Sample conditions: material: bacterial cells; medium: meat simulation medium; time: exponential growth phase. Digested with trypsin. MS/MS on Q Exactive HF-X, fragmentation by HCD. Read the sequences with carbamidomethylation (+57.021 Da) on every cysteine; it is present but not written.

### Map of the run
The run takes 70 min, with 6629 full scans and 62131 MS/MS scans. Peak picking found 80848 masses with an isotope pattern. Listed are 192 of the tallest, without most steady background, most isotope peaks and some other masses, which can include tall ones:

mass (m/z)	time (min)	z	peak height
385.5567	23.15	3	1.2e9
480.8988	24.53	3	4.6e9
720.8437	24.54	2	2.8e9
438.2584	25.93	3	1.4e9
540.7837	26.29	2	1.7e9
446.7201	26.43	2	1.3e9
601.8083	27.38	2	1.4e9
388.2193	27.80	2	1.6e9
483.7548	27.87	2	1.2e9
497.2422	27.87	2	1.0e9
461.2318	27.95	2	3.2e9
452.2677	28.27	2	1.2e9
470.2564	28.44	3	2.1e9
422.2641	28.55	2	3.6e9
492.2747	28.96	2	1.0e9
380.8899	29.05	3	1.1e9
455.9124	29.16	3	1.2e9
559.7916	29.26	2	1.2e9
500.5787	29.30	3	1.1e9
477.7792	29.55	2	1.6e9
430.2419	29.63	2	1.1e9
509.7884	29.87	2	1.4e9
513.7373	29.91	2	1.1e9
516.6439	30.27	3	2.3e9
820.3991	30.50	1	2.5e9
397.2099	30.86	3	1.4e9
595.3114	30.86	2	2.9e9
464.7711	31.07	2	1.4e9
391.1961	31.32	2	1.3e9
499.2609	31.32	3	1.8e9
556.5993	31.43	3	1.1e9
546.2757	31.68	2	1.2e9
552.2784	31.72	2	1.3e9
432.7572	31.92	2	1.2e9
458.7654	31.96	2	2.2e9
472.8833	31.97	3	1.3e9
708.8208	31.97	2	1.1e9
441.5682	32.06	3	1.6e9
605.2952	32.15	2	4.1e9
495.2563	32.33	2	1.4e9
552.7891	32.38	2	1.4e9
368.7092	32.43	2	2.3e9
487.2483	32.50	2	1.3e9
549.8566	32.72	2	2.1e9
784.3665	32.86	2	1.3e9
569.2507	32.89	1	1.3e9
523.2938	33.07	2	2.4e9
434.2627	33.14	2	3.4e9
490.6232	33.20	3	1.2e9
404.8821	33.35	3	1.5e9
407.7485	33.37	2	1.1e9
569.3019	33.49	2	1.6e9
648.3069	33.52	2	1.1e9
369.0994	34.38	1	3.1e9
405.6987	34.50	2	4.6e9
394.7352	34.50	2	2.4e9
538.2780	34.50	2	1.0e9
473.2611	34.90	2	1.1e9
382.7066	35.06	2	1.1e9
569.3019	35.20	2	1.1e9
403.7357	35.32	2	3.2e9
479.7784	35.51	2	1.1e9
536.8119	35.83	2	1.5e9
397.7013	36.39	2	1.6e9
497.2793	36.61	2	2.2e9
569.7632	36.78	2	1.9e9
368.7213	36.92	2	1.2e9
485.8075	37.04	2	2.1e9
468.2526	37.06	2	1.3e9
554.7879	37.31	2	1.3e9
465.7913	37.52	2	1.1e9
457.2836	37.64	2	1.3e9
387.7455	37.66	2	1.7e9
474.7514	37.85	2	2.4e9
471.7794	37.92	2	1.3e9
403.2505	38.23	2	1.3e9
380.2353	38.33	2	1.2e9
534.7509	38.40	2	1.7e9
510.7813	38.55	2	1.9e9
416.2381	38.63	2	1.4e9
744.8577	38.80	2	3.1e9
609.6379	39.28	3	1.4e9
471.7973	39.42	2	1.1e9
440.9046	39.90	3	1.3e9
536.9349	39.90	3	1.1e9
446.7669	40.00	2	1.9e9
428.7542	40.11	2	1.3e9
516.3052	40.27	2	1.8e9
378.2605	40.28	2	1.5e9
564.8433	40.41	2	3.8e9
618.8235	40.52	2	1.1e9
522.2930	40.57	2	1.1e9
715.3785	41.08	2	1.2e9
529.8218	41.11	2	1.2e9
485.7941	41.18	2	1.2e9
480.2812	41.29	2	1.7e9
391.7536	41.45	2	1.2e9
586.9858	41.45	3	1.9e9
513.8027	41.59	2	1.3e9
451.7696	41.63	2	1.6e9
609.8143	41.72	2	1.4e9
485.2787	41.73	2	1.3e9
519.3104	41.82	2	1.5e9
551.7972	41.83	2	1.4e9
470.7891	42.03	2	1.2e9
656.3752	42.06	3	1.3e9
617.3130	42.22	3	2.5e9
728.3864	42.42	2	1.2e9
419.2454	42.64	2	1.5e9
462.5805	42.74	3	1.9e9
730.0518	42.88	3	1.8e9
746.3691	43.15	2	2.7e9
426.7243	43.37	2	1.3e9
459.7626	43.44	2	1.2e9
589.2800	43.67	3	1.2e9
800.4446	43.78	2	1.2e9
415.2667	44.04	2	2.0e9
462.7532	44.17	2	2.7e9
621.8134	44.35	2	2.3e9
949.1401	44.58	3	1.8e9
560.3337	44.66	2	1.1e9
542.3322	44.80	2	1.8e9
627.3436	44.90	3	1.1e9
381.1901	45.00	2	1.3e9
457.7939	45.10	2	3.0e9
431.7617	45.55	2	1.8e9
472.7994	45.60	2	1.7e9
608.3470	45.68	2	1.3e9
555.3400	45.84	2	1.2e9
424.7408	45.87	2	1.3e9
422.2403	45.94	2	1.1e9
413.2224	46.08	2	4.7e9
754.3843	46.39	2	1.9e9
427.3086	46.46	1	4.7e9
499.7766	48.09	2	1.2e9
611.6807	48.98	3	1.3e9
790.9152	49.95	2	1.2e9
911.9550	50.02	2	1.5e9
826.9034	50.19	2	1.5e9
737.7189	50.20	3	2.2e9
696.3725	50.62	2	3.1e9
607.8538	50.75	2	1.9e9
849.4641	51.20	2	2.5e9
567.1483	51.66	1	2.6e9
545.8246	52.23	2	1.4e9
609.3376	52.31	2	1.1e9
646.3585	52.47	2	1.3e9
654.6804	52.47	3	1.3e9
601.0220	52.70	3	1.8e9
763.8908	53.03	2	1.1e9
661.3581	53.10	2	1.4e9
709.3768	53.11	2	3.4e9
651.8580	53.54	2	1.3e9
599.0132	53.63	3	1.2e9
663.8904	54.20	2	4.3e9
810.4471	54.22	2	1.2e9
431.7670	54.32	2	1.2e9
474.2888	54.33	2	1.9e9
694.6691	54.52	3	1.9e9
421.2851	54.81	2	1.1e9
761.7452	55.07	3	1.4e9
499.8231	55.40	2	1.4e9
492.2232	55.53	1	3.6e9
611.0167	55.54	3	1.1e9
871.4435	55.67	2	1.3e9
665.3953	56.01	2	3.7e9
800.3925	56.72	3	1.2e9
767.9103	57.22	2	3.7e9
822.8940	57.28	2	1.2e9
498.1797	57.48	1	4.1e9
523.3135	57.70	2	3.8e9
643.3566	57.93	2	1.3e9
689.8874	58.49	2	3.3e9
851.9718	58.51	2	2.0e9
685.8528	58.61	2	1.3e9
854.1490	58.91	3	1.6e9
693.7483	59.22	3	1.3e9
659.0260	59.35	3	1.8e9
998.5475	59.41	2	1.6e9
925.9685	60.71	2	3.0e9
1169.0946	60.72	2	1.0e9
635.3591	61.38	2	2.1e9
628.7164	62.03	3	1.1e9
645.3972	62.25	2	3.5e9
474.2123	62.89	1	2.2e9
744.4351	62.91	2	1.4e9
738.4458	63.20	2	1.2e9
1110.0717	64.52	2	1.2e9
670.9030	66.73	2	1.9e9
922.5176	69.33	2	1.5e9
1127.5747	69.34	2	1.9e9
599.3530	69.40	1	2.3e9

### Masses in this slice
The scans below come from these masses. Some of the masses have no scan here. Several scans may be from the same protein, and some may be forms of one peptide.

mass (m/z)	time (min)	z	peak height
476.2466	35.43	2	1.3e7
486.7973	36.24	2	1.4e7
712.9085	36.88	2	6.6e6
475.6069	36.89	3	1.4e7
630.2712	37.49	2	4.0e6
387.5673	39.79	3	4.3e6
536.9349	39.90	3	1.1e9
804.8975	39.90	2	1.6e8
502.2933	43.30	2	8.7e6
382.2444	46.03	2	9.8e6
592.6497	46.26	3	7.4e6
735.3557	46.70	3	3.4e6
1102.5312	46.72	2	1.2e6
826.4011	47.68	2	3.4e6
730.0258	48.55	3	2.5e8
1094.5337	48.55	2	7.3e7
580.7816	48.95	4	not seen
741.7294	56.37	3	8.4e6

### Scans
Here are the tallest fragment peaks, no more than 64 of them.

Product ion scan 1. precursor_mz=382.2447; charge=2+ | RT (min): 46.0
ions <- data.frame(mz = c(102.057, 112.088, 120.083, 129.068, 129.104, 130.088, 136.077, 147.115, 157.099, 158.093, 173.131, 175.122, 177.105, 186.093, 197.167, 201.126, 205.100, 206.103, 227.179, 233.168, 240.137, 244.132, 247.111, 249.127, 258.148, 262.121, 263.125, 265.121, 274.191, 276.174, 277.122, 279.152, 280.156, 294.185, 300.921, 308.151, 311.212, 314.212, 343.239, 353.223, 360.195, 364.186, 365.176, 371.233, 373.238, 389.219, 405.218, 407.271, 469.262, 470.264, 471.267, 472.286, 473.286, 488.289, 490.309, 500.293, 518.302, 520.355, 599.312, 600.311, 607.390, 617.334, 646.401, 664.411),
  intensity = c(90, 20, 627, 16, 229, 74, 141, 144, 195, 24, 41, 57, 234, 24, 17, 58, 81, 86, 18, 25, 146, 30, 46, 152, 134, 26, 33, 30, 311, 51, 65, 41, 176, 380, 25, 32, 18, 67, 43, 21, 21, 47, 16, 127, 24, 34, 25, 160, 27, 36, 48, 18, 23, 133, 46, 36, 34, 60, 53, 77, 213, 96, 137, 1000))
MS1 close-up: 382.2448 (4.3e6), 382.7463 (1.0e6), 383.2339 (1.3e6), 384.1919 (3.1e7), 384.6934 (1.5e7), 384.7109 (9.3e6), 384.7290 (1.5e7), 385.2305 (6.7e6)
Annotated peaks: 147.115 -> y1 | 294.185 -> y2 | 407.271 -> y3 | 520.355 -> y4 | 607.390 -> y5 | 664.411 -> y6 | 157.099 -> b2 | 244.132 -> b3 | 130.088 -> y1-NH3 | 276.174 -> y2-H2O | 646.401 -> y6-H2O | 129.104 -> a2 | 373.238 -> parent-H2O++ | 173.131 -> internal SL-CO | 201.126 -> internal SL | 227.179 -> internal LL | 240.137 -> internal GSL-H2O | 258.148 -> internal GSL | 314.212 -> internal SLL | 371.233 -> internal GSLL | 120.083 -> imm. F
Suggested sequence: VGSLLFK (0.99)
From: Pyridoxal phosphate homeostasis protein (RAK27_15930, A0AAW9K5Z9)

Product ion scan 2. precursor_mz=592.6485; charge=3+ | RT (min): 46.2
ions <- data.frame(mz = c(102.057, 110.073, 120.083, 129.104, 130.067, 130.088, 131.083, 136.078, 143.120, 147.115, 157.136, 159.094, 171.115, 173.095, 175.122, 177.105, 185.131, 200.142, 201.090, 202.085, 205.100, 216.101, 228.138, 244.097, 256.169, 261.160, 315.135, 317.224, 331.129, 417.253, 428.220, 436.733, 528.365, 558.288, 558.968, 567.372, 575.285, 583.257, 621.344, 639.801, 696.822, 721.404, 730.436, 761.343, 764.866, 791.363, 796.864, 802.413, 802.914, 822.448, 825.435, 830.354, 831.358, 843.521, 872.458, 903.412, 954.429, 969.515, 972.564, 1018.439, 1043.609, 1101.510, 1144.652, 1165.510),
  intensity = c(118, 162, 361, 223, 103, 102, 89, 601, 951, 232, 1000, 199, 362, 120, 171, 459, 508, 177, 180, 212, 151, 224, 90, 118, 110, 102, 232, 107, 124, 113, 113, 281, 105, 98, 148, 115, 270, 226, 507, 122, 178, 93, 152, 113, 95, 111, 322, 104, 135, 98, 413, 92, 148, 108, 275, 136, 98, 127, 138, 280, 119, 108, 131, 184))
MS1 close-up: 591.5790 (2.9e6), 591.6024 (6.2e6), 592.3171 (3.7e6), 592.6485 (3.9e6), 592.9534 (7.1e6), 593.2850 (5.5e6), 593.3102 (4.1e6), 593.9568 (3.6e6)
Annotated peaks: 147.115 -> y1 | 317.224 -> y3 | 567.372 -> y5 | 730.436 -> y6 | 843.521 -> y7 | 972.564 -> y8 | 1043.609 -> y9 | 1144.652 -> y10 | 802.413 -> y14++ | 171.115 -> b2 | 129.104 -> y1-H2O | 130.088 -> y1-NH3 | 143.120 -> a2 | 331.129 -> internal SNE | 102.057 -> imm. E | 110.073 -> imm. H | 136.078 -> imm. Y | 802.914 -> y14++ iso1
Suggested sequence: AVSNEETAEIYHLGIK at M+2 (0.98)
From: Pyridoxal phosphate homeostasis protein (RAK27_15930, A0AAW9K5Z9)

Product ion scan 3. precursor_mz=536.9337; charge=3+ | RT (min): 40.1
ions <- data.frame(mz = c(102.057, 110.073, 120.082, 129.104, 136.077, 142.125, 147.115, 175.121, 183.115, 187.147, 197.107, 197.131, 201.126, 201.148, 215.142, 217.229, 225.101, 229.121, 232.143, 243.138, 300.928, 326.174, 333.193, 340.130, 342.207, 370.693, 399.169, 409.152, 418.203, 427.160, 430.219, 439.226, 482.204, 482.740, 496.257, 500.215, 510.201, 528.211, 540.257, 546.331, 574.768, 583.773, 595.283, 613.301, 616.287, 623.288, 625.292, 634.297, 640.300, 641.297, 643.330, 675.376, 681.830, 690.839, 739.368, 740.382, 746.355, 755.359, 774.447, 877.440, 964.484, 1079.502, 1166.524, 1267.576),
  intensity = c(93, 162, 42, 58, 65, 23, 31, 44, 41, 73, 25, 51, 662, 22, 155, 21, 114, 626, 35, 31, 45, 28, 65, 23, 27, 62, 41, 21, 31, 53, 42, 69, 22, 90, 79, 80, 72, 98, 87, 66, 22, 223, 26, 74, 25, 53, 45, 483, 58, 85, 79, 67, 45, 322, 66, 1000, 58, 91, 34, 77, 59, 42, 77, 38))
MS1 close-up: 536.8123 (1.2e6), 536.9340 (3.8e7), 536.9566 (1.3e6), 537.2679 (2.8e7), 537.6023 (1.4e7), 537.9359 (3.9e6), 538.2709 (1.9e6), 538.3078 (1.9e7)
Annotated peaks: 175.121 -> y1 | 232.143 -> y2 | 333.193 -> y3 | 496.257 -> y4 | 643.330 -> y5 | 740.382 -> y6 | 370.693 -> y6++ | 877.440 -> y7 | 439.226 -> y7++ | 964.484 -> y8 | 482.740 -> y8++ | 1079.502 -> y9 | 540.257 -> y9++ | 583.773 -> y10++ | 1267.576 -> y11 | 634.297 -> y11++ | 690.839 -> y12++ | 755.359 -> y13++ | 229.121 -> b2 | 342.207 -> b3 | 430.219 -> y7-H2O++ | 574.768 -> y10-H2O++ | 625.292 -> y11-H2O++ | 681.830 -> y12-H2O++ | 746.355 -> y13-H2O++ | 201.126 -> a2 | 187.147 -> internal IT-CO | 197.107 -> internal SH-CO | 197.131 -> internal IT-H2O | 215.142 -> internal IT | 225.101 -> internal SH | 243.138 -> internal EI | 340.130 -> internal DSH | 427.160 -> internal SDSH | 102.057 -> imm. E | 110.073 -> imm. H | 120.082 -> imm. F | 136.077 -> imm. Y
Suggested sequence: VEITSDSHPFYTGR (0.99)
From: Large ribosomal subunit protein bL31B (rpmE2, A0AAW9JW86)

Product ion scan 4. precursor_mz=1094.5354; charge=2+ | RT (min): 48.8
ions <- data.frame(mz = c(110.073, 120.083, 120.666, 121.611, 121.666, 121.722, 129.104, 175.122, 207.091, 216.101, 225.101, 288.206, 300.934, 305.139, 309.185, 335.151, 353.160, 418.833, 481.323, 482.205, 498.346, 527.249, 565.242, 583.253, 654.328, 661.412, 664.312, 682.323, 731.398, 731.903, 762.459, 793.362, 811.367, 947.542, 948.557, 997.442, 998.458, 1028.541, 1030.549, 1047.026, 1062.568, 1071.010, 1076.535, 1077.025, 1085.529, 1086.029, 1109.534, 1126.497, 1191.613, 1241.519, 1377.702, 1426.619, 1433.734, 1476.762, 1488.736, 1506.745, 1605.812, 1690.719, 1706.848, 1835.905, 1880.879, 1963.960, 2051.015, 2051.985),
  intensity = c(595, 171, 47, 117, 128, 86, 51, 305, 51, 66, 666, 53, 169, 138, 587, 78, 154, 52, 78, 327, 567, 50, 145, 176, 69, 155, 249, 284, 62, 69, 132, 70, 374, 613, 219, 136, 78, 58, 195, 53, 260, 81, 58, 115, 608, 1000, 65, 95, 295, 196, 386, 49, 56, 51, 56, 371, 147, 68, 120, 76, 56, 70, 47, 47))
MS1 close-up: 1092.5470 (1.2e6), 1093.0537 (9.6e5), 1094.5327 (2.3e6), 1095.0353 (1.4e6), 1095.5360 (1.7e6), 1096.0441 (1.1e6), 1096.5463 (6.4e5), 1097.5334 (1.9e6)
Annotated peaks: 175.122 -> y1 | 288.206 -> y2 | 498.346 -> y4 | 661.412 -> y5 | 762.459 -> y6 | 947.542 -> y8 | 1062.568 -> y9 | 1191.613 -> y10 | 1377.702 -> y11 | 1506.745 -> y12 | 1605.812 -> y13 | 1706.848 -> y14 | 1835.905 -> y15 | 1963.960 -> y16 | 2051.015 -> y17 | 225.101 -> b2 | 353.160 -> b3 | 482.205 -> b4 | 583.253 -> b5 | 682.323 -> b6 | 811.367 -> b7 | 997.442 -> b8 | 1126.497 -> b9 | 1241.519 -> b10 | 1690.719 -> b14 | 481.323 -> y4-NH3 | 1488.736 -> y12-H2O | 207.091 -> b2-H2O | 335.151 -> b3-H2O | 565.242 -> b5-H2O | 664.312 -> b6-H2O | 793.362 -> b7-H2O | 654.328 -> a6 | 1085.529 -> parent-H2O++ | 1086.029 -> parent-NH3++ | 216.101 -> internal SQ | 110.073 -> imm. H
Suggested sequence: HSQETVEWEDGQTYPLIR (0.99)
From: Large ribosomal subunit protein bL31B (rpmE2, A0AAW9JW86)

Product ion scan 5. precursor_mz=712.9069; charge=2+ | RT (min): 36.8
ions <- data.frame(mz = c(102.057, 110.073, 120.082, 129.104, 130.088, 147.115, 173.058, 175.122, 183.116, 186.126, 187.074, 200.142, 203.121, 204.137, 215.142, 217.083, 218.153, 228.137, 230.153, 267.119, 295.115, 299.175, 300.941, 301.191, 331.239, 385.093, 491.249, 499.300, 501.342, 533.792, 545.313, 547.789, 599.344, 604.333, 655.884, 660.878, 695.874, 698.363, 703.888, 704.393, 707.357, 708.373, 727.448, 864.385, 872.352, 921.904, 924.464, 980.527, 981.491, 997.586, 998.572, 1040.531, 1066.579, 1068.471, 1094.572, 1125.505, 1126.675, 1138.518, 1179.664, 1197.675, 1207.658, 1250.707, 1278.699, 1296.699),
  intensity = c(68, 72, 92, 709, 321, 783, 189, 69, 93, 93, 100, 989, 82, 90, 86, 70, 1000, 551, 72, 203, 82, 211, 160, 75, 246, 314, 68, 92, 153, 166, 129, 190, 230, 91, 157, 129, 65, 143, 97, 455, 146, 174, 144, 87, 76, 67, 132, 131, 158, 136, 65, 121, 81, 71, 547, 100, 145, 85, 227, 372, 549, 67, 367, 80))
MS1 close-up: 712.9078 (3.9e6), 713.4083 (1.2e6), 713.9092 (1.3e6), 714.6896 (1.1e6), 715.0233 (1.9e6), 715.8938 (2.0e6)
Annotated peaks: 147.115 -> y1 | 218.153 -> y2 | 331.239 -> y3 | 501.342 -> y5 | 727.448 -> y7 | 997.586 -> y9 | 499.300 -> y9++ | 1197.675 -> y11 | 599.344 -> y11++ | 655.884 -> y12++ | 228.137 -> b2 | 299.175 -> b3 | 698.363 -> b6 | 924.464 -> b8 | 981.491 -> b9 | 491.249 -> b9++ | 1094.572 -> b10 | 547.789 -> b10++ | 1207.658 -> b11 | 604.333 -> b11++ | 1278.699 -> b12 | 129.104 -> y1-H2O | 130.088 -> y1-NH3 | 1179.664 -> y11-H2O | 200.142 -> a2 | 1066.579 -> a10 | 1250.707 -> a12 | 704.393 -> parent-NH3++ | 187.074 -> internal EG | 102.057 -> imm. E
Suggested sequence: NLAENRPEGLIAK (0.99)
From: Pyridoxal phosphate homeostasis protein (RAK27_15930, A0AAW9K5Z9)

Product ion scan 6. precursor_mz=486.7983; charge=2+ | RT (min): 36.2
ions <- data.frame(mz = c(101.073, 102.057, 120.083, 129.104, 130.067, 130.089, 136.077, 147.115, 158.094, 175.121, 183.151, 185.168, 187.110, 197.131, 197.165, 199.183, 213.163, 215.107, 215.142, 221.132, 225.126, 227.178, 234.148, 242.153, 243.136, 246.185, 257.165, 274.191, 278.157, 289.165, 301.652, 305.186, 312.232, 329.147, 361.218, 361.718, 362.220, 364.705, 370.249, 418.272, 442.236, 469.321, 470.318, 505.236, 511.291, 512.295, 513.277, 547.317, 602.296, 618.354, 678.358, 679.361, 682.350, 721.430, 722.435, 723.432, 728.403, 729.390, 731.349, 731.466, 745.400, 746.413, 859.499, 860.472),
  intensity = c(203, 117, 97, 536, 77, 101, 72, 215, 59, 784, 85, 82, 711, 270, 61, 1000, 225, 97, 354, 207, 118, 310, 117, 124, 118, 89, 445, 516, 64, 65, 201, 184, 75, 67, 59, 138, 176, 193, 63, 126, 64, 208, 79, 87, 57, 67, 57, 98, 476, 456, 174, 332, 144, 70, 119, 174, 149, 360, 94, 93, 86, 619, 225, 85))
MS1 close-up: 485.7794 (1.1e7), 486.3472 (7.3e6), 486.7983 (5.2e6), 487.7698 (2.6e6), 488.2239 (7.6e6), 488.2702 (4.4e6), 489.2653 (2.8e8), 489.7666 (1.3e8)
Annotated peaks: 147.115 -> y1 | 234.148 -> y2 | 305.186 -> y3 | 418.272 -> y4 | 547.317 -> y5 | 618.354 -> y6 | 746.413 -> y7 | 859.499 -> y8 | 227.178 -> b2 | 129.104 -> y1-H2O | 130.089 -> y1-NH3 | 728.403 -> y7-H2O | 729.390 -> y7-NH3 | 364.705 -> y7-H2O++ | 721.430 -> b7-H2O | 199.183 -> a2 | 329.147 -> internal QAE | 442.236 -> internal LQAE | 101.073 -> imm. Q | 102.057 -> imm. E
Suggested sequence: ILQAEIASK (0.99)
From: Pyridoxal phosphate homeostasis protein (RAK27_15930, A0AAW9K5Z9)

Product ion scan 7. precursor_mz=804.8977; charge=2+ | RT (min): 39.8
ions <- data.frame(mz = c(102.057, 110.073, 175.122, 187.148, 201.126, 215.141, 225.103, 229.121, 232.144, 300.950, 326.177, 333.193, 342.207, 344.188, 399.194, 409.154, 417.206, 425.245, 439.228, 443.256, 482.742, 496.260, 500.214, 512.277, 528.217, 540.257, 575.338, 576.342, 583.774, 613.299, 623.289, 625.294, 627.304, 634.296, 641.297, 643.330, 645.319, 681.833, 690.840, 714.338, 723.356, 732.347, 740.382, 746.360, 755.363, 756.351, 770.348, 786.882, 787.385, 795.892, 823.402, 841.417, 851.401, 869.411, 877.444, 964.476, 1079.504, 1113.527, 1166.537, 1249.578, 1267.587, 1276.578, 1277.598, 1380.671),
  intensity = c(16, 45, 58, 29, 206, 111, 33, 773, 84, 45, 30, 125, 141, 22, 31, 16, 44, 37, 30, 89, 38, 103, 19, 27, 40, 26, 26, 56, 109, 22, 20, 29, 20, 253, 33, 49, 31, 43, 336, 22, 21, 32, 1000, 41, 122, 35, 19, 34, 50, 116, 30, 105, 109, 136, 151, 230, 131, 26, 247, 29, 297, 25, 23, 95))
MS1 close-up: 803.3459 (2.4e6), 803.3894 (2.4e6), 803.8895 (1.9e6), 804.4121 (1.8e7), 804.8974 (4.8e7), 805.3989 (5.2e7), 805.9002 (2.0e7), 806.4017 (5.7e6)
The same neutral mass as scan 3, in a different charge state and at about the same time. Shared peaks include scan 3's y8++, y9, y9++, y10++, y11, y11++, y12++ and y13++.
Annotated peaks: 175.122 -> y1 | 232.144 -> y2 | 333.193 -> y3 | 496.260 -> y4 | 643.330 -> y5 | 740.382 -> y6 | 877.444 -> y7 | 439.228 -> y7++ | 964.476 -> y8 | 482.742 -> y8++ | 1079.504 -> y9 | 540.257 -> y9++ | 1166.537 -> y10 | 583.774 -> y10++ | 1267.587 -> y11 | 634.296 -> y11++ | 1380.671 -> y12 | 690.840 -> y12++ | 755.363 -> y13++ | 229.121 -> b2 | 342.207 -> b3 | 443.256 -> b4 | 645.319 -> b6 | 732.347 -> b7 | 869.411 -> b8 | 1113.527 -> b10 | 723.356 -> y6-NH3 | 1249.578 -> y11-H2O | 625.294 -> y11-H2O++ | 681.833 -> y12-H2O++ | 746.360 -> y13-H2O++ | 425.245 -> b4-H2O | 512.277 -> b5-H2O | 627.304 -> b6-H2O | 714.338 -> b7-H2O | 851.401 -> b8-H2O | 201.126 -> a2 | 841.417 -> a8 | 795.892 -> parent-H2O++ | 187.148 -> internal IT-CO | 215.141 -> internal IT | 225.103 -> internal SH | 326.177 -> internal EIT-H2O | 344.188 -> internal EIT | 417.206 -> internal ITSD | 102.057 -> imm. E | 110.073 -> imm. H
Suggested sequence: VEITSDSHPFYTGR (0.99)
From: Large ribosomal subunit protein bL31B (rpmE2, A0AAW9JW86)

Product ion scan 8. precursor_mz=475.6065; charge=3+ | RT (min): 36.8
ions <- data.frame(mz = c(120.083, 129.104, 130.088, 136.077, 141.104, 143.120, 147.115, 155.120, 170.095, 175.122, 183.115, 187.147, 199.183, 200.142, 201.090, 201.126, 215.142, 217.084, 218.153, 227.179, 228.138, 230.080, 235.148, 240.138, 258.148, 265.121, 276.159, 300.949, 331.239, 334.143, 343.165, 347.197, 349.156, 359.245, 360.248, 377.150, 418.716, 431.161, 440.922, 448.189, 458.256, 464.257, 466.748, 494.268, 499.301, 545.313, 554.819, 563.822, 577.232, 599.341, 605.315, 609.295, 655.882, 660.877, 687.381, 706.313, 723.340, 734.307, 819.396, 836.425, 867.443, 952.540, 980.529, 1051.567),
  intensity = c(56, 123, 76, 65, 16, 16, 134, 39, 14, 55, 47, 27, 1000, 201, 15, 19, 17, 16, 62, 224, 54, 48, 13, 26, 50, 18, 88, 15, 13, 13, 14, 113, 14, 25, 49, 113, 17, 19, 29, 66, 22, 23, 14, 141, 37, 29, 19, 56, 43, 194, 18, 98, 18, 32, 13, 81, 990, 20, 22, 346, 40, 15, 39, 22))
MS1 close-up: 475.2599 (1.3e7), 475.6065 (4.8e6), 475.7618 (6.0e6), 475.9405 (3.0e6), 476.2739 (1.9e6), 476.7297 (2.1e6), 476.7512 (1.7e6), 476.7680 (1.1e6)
The same neutral mass as scan 5, at another charge and at about the same time. The peaks in common include that scan's b2, y1, y2, y3, y9++, y11++ and y12++.
Annotated peaks: 147.115 -> y1 | 218.153 -> y2 | 331.239 -> y3 | 499.301 -> y9++ | 563.822 -> y10++ | 599.341 -> y11++ | 655.882 -> y12++ | 228.138 -> b2 | 129.104 -> y1-H2O | 130.088 -> y1-NH3 | 201.126 -> y2-NH3 | 554.819 -> y10-H2O++ | 200.142 -> a2
Suggested sequence: NLAENRPEGLIAK (0.99)
From: Pyridoxal phosphate homeostasis protein (RAK27_15930, A0AAW9K5Z9)
Further peaks fit a co-eluting peptide: IINDFAEK (2+), giving 227.179 -> b2 | 276.159 -> y2 | 347.197 -> y3 | 494.268 -> y4 | 609.295 -> y5 | 723.340 -> y6 | 836.425 -> y7

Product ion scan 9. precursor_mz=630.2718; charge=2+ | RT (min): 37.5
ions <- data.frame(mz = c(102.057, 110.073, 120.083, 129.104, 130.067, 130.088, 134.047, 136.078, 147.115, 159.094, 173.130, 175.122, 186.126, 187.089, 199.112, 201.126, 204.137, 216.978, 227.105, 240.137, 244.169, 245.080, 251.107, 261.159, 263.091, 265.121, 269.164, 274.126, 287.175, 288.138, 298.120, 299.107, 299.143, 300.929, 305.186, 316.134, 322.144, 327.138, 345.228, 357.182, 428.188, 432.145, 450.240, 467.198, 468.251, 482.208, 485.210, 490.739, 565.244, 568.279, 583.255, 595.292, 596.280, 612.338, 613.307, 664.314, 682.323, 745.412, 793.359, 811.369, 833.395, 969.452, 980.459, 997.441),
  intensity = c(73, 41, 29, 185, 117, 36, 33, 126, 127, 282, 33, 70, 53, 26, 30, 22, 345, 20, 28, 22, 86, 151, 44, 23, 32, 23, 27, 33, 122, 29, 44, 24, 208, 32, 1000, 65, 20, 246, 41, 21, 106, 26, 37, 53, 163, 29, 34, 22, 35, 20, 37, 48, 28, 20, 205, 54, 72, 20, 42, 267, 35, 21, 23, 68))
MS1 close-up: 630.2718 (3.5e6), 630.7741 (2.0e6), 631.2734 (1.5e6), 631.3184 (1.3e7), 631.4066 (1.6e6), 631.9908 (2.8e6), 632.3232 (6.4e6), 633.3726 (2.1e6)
Compared with scan 4, the neutral mass is about 928.53 Da lighter. The peaks in common include that scan's b4, b5, b6 and b7. Moved by the same mass: scan 4's y10 to 263.091 (y2 here).
Annotated peaks: 134.047 -> y1 | 263.091 -> y2 | 482.208 -> b4 | 583.255 -> b5 | 682.323 -> b6 | 811.369 -> b7 | 245.080 -> y2-H2O | 565.244 -> b5-H2O | 664.314 -> b6-H2O | 793.359 -> b7-H2O | 102.057 -> imm. E | 110.073 -> imm. H | 159.094 -> imm. W
Suggested sequence: HSQETVEWED (0.99)
From: Large ribosomal subunit protein bL31B (rpmE2, A0AAW9JW86)

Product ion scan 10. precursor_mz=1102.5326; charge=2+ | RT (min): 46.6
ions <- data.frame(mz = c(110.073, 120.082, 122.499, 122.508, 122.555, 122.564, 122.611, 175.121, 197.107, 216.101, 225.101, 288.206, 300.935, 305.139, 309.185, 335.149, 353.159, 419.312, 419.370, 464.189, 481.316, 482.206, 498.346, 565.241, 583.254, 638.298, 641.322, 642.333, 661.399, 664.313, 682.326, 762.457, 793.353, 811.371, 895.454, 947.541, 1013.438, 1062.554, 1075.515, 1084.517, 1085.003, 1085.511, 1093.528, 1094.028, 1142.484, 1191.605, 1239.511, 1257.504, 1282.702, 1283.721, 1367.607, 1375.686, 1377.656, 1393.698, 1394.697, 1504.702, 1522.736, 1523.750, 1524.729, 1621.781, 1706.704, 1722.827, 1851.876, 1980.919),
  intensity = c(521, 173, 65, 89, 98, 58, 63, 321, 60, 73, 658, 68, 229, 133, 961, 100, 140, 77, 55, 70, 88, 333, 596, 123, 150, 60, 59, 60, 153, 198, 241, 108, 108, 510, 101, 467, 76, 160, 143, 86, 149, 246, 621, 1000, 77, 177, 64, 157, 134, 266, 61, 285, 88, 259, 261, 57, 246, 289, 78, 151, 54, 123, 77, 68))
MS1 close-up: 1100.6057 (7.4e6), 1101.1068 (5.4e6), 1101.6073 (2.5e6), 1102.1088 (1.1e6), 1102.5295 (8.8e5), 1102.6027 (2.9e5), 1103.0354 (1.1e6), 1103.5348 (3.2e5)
Against scan 4, the neutral mass is about 15.99 Da heavier. The peaks in common include that scan's y1, y2, y4, y5, y6, y8, y9 and y10. Shifted by that mass: that scan's b8 to 1013.438, b9 to 1142.484, b10 to 1257.504, b14 to 1706.704, y11 to 1393.698.
Annotated peaks: 175.121 -> y1 | 288.206 -> y2 | 498.346 -> y4 | 661.399 -> y5 | 762.457 -> y6 | 947.541 -> y8 | 1062.554 -> y9 | 1191.605 -> y10 | 1393.698 -> y11 | 1522.736 -> y12 | 1621.781 -> y13 | 1722.827 -> y14 | 1851.876 -> y15 | 225.101 -> b2 | 353.159 -> b3 | 482.206 -> b4 | 583.254 -> b5 | 682.326 -> b6 | 811.371 -> b7 | 1013.438 -> b8 | 1142.484 -> b9 | 1257.504 -> b10 | 1706.704 -> b14 | 481.316 -> y4-NH3 | 1375.686 -> y11-H2O | 1504.702 -> y12-H2O | 335.149 -> b3-H2O | 464.189 -> b4-H2O | 565.241 -> b5-H2O | 664.313 -> b6-H2O | 793.353 -> b7-H2O | 1239.511 -> b10-H2O | 197.107 -> a2 | 1093.528 -> parent-H2O++ | 1094.028 -> parent-NH3++ | 216.101 -> internal SQ | 110.073 -> imm. H | 1394.697 -> y11 iso1 | 1523.750 -> y12 iso1
Suggested sequence: HSQETVEW[+15.9949]EDGQTYPLIR (0.90)
From: Large ribosomal subunit protein bL31B (rpmE2, A0AAW9JW86)

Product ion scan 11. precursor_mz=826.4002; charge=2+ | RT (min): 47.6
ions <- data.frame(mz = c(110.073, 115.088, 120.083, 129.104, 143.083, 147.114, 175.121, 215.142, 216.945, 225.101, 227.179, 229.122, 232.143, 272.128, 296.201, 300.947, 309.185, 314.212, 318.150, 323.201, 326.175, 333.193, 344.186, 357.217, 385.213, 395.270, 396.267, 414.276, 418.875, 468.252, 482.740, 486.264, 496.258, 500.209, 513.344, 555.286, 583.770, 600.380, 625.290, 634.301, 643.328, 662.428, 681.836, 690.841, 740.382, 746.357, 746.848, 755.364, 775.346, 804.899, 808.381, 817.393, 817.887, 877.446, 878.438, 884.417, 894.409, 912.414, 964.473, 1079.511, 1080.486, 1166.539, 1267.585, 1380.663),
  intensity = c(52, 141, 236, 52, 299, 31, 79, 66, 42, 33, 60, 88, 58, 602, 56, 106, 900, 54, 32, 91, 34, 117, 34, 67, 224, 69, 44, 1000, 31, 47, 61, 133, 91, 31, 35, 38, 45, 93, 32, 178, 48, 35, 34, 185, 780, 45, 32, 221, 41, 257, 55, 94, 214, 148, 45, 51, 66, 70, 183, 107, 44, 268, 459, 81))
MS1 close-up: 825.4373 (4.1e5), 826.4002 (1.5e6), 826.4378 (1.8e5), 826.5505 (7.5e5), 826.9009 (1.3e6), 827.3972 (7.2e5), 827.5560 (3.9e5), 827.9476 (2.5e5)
Against scan 7, the neutral mass is about 43.01 Da heavier. Shared peaks include that scan's y9, y10, y10++, y11, y11++, y12, y12++ and y13++. Shifted by that mass: that scan's b2 to 272.128, b3 to 385.213, b4 to 486.264, b8 to 912.414.
Annotated peaks: 175.121 -> y1 | 232.143 -> y2 | 333.193 -> y3 | 496.258 -> y4 | 643.328 -> y5 | 740.382 -> y6 | 877.446 -> y7 | 964.473 -> y8 | 482.740 -> y8++ | 1079.511 -> y9 | 1166.539 -> y10 | 583.770 -> y10++ | 1267.585 -> y11 | 634.301 -> y11++ | 1380.663 -> y12 | 690.841 -> y12++ | 755.364 -> y13++ | 143.083 -> b1 | 272.128 -> b2 | 385.213 -> b3 | 486.264 -> b4 | 912.414 -> b8 | 625.290 -> y11-H2O++ | 681.836 -> y12-H2O++ | 746.357 -> y13-H2O++ | 746.848 -> y13-NH3++ | 468.252 -> b4-H2O | 555.286 -> b5-H2O | 894.409 -> b8-H2O | 115.088 -> a1 | 357.217 -> a3 | 884.417 -> a8 | 817.393 -> parent-H2O++ | 817.887 -> parent-NH3++ | 215.142 -> internal IT | 225.101 -> internal SH | 326.175 -> internal EIT-H2O | 344.186 -> internal EIT | 110.073 -> imm. H | 120.083 -> imm. F
Suggested sequence: [+43.0058]-VEITSDSHPFYTGR (0.85)
From: Large ribosomal subunit protein bL31B (rpmE2, A0AAW9JW86)

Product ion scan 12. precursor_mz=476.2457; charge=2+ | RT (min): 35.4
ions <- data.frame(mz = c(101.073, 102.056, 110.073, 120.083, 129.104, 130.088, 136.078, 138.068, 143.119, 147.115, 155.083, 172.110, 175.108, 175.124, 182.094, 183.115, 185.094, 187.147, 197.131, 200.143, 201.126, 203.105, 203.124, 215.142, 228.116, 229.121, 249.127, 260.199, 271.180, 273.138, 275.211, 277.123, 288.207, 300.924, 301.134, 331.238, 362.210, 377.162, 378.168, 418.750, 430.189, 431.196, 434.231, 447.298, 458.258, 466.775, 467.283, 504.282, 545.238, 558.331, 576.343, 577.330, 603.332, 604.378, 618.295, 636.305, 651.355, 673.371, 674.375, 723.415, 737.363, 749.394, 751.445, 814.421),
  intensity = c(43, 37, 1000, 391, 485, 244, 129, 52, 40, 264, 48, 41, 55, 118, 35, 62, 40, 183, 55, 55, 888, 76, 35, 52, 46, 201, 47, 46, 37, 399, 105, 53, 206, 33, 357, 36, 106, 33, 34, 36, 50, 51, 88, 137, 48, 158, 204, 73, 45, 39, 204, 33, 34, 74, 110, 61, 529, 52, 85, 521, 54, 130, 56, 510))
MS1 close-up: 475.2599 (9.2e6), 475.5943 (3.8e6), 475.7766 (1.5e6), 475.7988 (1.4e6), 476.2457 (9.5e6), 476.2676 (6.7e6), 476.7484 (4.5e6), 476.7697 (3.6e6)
Annotated peaks: 175.124 -> y1 | 288.207 -> y2 | 504.282 -> y4 | 651.355 -> y5 | 814.421 -> y6 | 301.134 -> b2 | 271.180 -> y2-NH3 | 430.189 -> b3-H2O | 273.138 -> a2 | 102.056 -> imm. E | 110.073 -> imm. H | 120.083 -> imm. F | 136.078 -> imm. Y
Suggested sequence: HYFSELR (0.98)
From: Pyridoxal phosphate homeostasis protein (RAK27_15930, A0AAW9K5Z9)

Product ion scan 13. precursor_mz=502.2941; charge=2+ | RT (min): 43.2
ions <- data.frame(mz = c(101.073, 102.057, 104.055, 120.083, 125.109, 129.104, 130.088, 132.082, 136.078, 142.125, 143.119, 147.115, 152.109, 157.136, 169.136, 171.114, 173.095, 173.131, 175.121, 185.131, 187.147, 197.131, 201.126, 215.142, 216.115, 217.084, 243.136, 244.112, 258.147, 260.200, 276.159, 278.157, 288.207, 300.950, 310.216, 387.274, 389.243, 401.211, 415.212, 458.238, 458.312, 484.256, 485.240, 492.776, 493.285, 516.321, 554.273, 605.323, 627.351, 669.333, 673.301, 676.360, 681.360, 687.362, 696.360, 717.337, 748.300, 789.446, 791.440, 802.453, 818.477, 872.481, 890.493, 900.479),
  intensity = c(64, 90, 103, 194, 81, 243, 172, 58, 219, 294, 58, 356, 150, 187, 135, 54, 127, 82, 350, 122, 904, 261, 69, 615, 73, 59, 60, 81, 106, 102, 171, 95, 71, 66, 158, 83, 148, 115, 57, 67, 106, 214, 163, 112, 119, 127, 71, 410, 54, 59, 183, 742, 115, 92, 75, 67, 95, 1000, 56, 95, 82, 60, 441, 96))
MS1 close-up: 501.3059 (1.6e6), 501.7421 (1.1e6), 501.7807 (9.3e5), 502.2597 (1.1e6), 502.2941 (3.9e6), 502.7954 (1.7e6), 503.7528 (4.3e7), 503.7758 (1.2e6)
Annotated peaks: 147.115 -> y1 | 276.159 -> y2 | 389.243 -> y3 | 605.323 -> y5 | 676.360 -> y6 | 789.446 -> y7 | 890.493 -> y8 | 215.142 -> b2 | 129.104 -> y1-H2O | 130.088 -> y1-NH3 | 258.147 -> y2-H2O | 872.481 -> y8-H2O | 197.131 -> b2-H2O | 310.216 -> b3-H2O | 187.147 -> a2 | 493.285 -> parent-H2O++ | 157.136 -> internal LA-CO | 185.131 -> internal LA | 217.084 -> internal SE | 243.136 -> internal EI | 401.211 -> internal LASE | 102.057 -> imm. E
Suggested sequence: LTLASEIEK (0.99)
From: Pyridoxal phosphate homeostasis protein (RAK27_15930, A0AAW9K5Z9)

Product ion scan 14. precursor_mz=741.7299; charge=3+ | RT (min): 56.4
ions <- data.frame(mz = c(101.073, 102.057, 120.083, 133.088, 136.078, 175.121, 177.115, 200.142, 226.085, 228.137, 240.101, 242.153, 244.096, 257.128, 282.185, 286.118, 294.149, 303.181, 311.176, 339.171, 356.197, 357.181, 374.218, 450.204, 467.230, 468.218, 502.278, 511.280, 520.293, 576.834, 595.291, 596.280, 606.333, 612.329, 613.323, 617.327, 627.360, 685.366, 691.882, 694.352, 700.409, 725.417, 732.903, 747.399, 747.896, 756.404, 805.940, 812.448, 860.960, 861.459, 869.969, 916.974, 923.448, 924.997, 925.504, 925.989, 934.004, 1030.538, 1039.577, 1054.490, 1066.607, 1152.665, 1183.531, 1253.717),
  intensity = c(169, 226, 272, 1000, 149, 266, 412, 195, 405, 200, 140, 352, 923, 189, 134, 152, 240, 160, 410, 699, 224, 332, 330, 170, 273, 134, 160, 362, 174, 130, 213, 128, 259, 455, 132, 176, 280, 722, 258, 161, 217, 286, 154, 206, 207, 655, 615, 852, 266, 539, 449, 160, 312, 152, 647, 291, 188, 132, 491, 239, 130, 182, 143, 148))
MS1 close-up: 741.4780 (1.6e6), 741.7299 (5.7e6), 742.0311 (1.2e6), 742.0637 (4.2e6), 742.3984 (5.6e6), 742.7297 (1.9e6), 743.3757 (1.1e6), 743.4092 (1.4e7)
Annotated peaks: 175.121 -> y1 | 303.181 -> y2 | 374.218 -> y3 | 511.280 -> y4 | 612.329 -> y5 | 725.417 -> y6 | 812.448 -> y7 | 1039.577 -> y9 | 520.293 -> y9++ | 1152.665 -> y10 | 576.834 -> y10++ | 1253.717 -> y11 | 627.360 -> y11++ | 691.882 -> y12++ | 756.404 -> y13++ | 805.940 -> y14++ | 869.969 -> y15++ | 934.004 -> y16++ | 244.096 -> b2 | 357.181 -> b3 | 747.399 -> y13-H2O++ | 747.896 -> y13-NH3++ | 860.960 -> y15-H2O++ | 861.459 -> y15-NH3++ | 924.997 -> y16-H2O++ | 226.085 -> b2-H2O | 339.171 -> b3-H2O | 467.230 -> b4-H2O | 468.218 -> b4-NH3 | 595.291 -> b5-H2O | 596.280 -> b5-NH3 | 1054.490 -> b9-NH3 | 916.974 -> b16-NH3++ | 102.057 -> a1 | 200.142 -> internal NL-CO | 228.137 -> internal NL | 242.153 -> internal LQ | 257.128 -> internal QQ | 356.197 -> internal NLQ | 101.073 -> imm. Q
Suggested sequence: ENLQQVEETLNLSLTHAQR (0.99)
From: Pyridoxal phosphate homeostasis protein (RAK27_15930, A0AAW9K5Z9)

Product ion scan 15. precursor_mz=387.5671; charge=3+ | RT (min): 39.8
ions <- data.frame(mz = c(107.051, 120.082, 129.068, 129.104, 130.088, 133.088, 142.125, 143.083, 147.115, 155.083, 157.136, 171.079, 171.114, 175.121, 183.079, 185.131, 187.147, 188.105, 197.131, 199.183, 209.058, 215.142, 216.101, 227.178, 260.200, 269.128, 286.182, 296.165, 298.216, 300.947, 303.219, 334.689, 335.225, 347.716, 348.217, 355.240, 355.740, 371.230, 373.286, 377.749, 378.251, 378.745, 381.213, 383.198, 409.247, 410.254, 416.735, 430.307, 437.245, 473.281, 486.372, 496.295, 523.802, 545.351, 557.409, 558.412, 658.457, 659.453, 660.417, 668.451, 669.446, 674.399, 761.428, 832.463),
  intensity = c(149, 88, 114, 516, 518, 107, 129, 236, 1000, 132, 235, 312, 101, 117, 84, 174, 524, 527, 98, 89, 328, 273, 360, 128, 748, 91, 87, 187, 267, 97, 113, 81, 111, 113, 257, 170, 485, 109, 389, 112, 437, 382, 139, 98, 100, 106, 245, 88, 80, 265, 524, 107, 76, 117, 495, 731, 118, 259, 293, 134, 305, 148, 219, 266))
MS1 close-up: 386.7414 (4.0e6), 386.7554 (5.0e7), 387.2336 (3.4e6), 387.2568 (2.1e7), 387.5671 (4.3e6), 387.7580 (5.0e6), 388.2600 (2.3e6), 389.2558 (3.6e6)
Annotated peaks: 175.121 -> y1 | 303.219 -> y2 | 545.351 -> y4 | 674.399 -> y5 | 761.428 -> y6 | 381.213 -> y6++ | 832.463 -> y7 | 416.735 -> y7++ | 473.281 -> y8++ | 523.802 -> y9++ | 215.142 -> b2 | 197.131 -> b2-H2O | 187.147 -> a2
Suggested sequence: LTLASEIEKR at M+1 (0.99)
From: Pyridoxal phosphate homeostasis protein (RAK27_15930, A0AAW9K5Z9)

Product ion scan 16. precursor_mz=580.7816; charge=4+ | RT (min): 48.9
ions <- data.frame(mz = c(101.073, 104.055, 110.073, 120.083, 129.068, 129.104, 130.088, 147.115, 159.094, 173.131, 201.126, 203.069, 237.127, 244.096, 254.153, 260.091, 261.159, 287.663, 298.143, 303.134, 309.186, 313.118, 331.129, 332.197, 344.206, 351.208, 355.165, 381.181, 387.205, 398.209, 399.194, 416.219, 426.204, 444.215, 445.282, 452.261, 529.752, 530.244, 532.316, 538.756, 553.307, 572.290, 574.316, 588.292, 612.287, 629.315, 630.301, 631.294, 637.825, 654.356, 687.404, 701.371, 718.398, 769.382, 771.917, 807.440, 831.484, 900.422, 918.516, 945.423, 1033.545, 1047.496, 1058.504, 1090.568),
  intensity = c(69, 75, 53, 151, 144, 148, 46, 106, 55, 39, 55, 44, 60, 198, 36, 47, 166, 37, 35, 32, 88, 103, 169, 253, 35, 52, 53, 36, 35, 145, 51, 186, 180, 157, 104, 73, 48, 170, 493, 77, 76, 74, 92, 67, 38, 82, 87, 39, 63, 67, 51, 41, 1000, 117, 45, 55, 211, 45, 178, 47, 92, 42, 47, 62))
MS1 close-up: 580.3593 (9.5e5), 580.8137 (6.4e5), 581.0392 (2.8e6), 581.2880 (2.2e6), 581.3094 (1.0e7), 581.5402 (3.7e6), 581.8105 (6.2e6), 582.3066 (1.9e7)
Annotated peaks: 147.115 -> y1 | 351.208 -> y3 | 452.261 -> y4 | 553.307 -> y5 | 654.356 -> y6 | 769.382 -> y7 | 631.294 -> b6 | 530.244 -> b9++ | 629.315 -> b11++ | 129.104 -> y1-H2O | 130.088 -> y1-NH3 | 254.153 -> a3 | 101.073 -> imm. Q | 104.055 -> imm. M | 110.073 -> imm. H | 120.083 -> imm. F
Suggested sequence: [-17.0265]-QGIHPDYHQVVFM[+15.9949]DTTTGFK (0.90)
From: Large ribosomal subunit protein bL31B (rpmE2, A0AAW9JW86)
Further peaks fit a co-eluting peptide: AGDSLWSIANK (2+), giving 129.068 -> b2 | 244.096 -> b3 | 261.159 -> y2 | 331.129 -> b4 | 332.197 -> y3 | 444.215 -> b5 | 445.282 -> y4 | 532.316 -> y5 | 630.301 -> b6 | 718.398 -> y6 | 831.484 -> y7 | 918.516 -> y8 | 1033.545 -> y9 | 1090.568 -> y10

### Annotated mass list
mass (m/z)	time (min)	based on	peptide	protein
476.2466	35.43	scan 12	HYFSELR	Pyridoxal phosphate homeostasis protein (A0AAW9K5Z9)
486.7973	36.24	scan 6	ILQAEIASK	Pyridoxal phosphate homeostasis protein (A0AAW9K5Z9)
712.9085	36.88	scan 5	NLAENRPEGLIAK	Pyridoxal phosphate homeostasis protein (A0AAW9K5Z9)
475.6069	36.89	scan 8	NLAENRPEGLIAK	Pyridoxal phosphate homeostasis protein (A0AAW9K5Z9)
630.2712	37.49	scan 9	HSQETVEWED	rpmE2
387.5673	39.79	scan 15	LTLASEIEKR at M+1	Pyridoxal phosphate homeostasis protein (A0AAW9K5Z9)
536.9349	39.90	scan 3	VEITSDSHPFYTGR	rpmE2
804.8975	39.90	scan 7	VEITSDSHPFYTGR	rpmE2
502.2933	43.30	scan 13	LTLASEIEK	Pyridoxal phosphate homeostasis protein (A0AAW9K5Z9)
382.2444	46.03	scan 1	VGSLLFK	Pyridoxal phosphate homeostasis protein (A0AAW9K5Z9)
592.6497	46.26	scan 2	AVSNEETAEIYHLGIK at M+2	Pyridoxal phosphate homeostasis protein (A0AAW9K5Z9)
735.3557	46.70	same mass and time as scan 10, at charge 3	HSQETVEW[+15.9949]EDGQTYPLIR	rpmE2
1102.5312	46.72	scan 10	HSQETVEW[+15.9949]EDGQTYPLIR	rpmE2
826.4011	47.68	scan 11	[+43.0058]-VEITSDSHPFYTGR	rpmE2
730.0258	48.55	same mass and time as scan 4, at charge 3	HSQETVEWEDGQTYPLIR	rpmE2
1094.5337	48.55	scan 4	HSQETVEWEDGQTYPLIR	rpmE2
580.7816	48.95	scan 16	[-17.0265]-QGIHPDYHQVVFM[+15.9949]DTTTGFK	rpmE2
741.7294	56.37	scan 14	ENLQQVEETLNLSLTHAQR	Pyridoxal phosphate homeostasis protein (A0AAW9K5Z9)

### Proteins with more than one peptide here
- Scans 1, 2, 5, 6, 8, 12, 13, 14 and 15: 8 peptides of Pyridoxal phosphate homeostasis protein (RAK27_15930, A0AAW9K5Z9). These scans cover residues 5-23, 36-64, 102-111, 171-186 and 217-223 of its 223 residues.
- Scans 3, 4, 7, 9, 10, 11 and 16: 4 peptides of Large ribosomal subunit protein bL31B (rpmE2, A0AAW9JW86). These scans cover residues 3-22 and 30-61 of its 87 residues.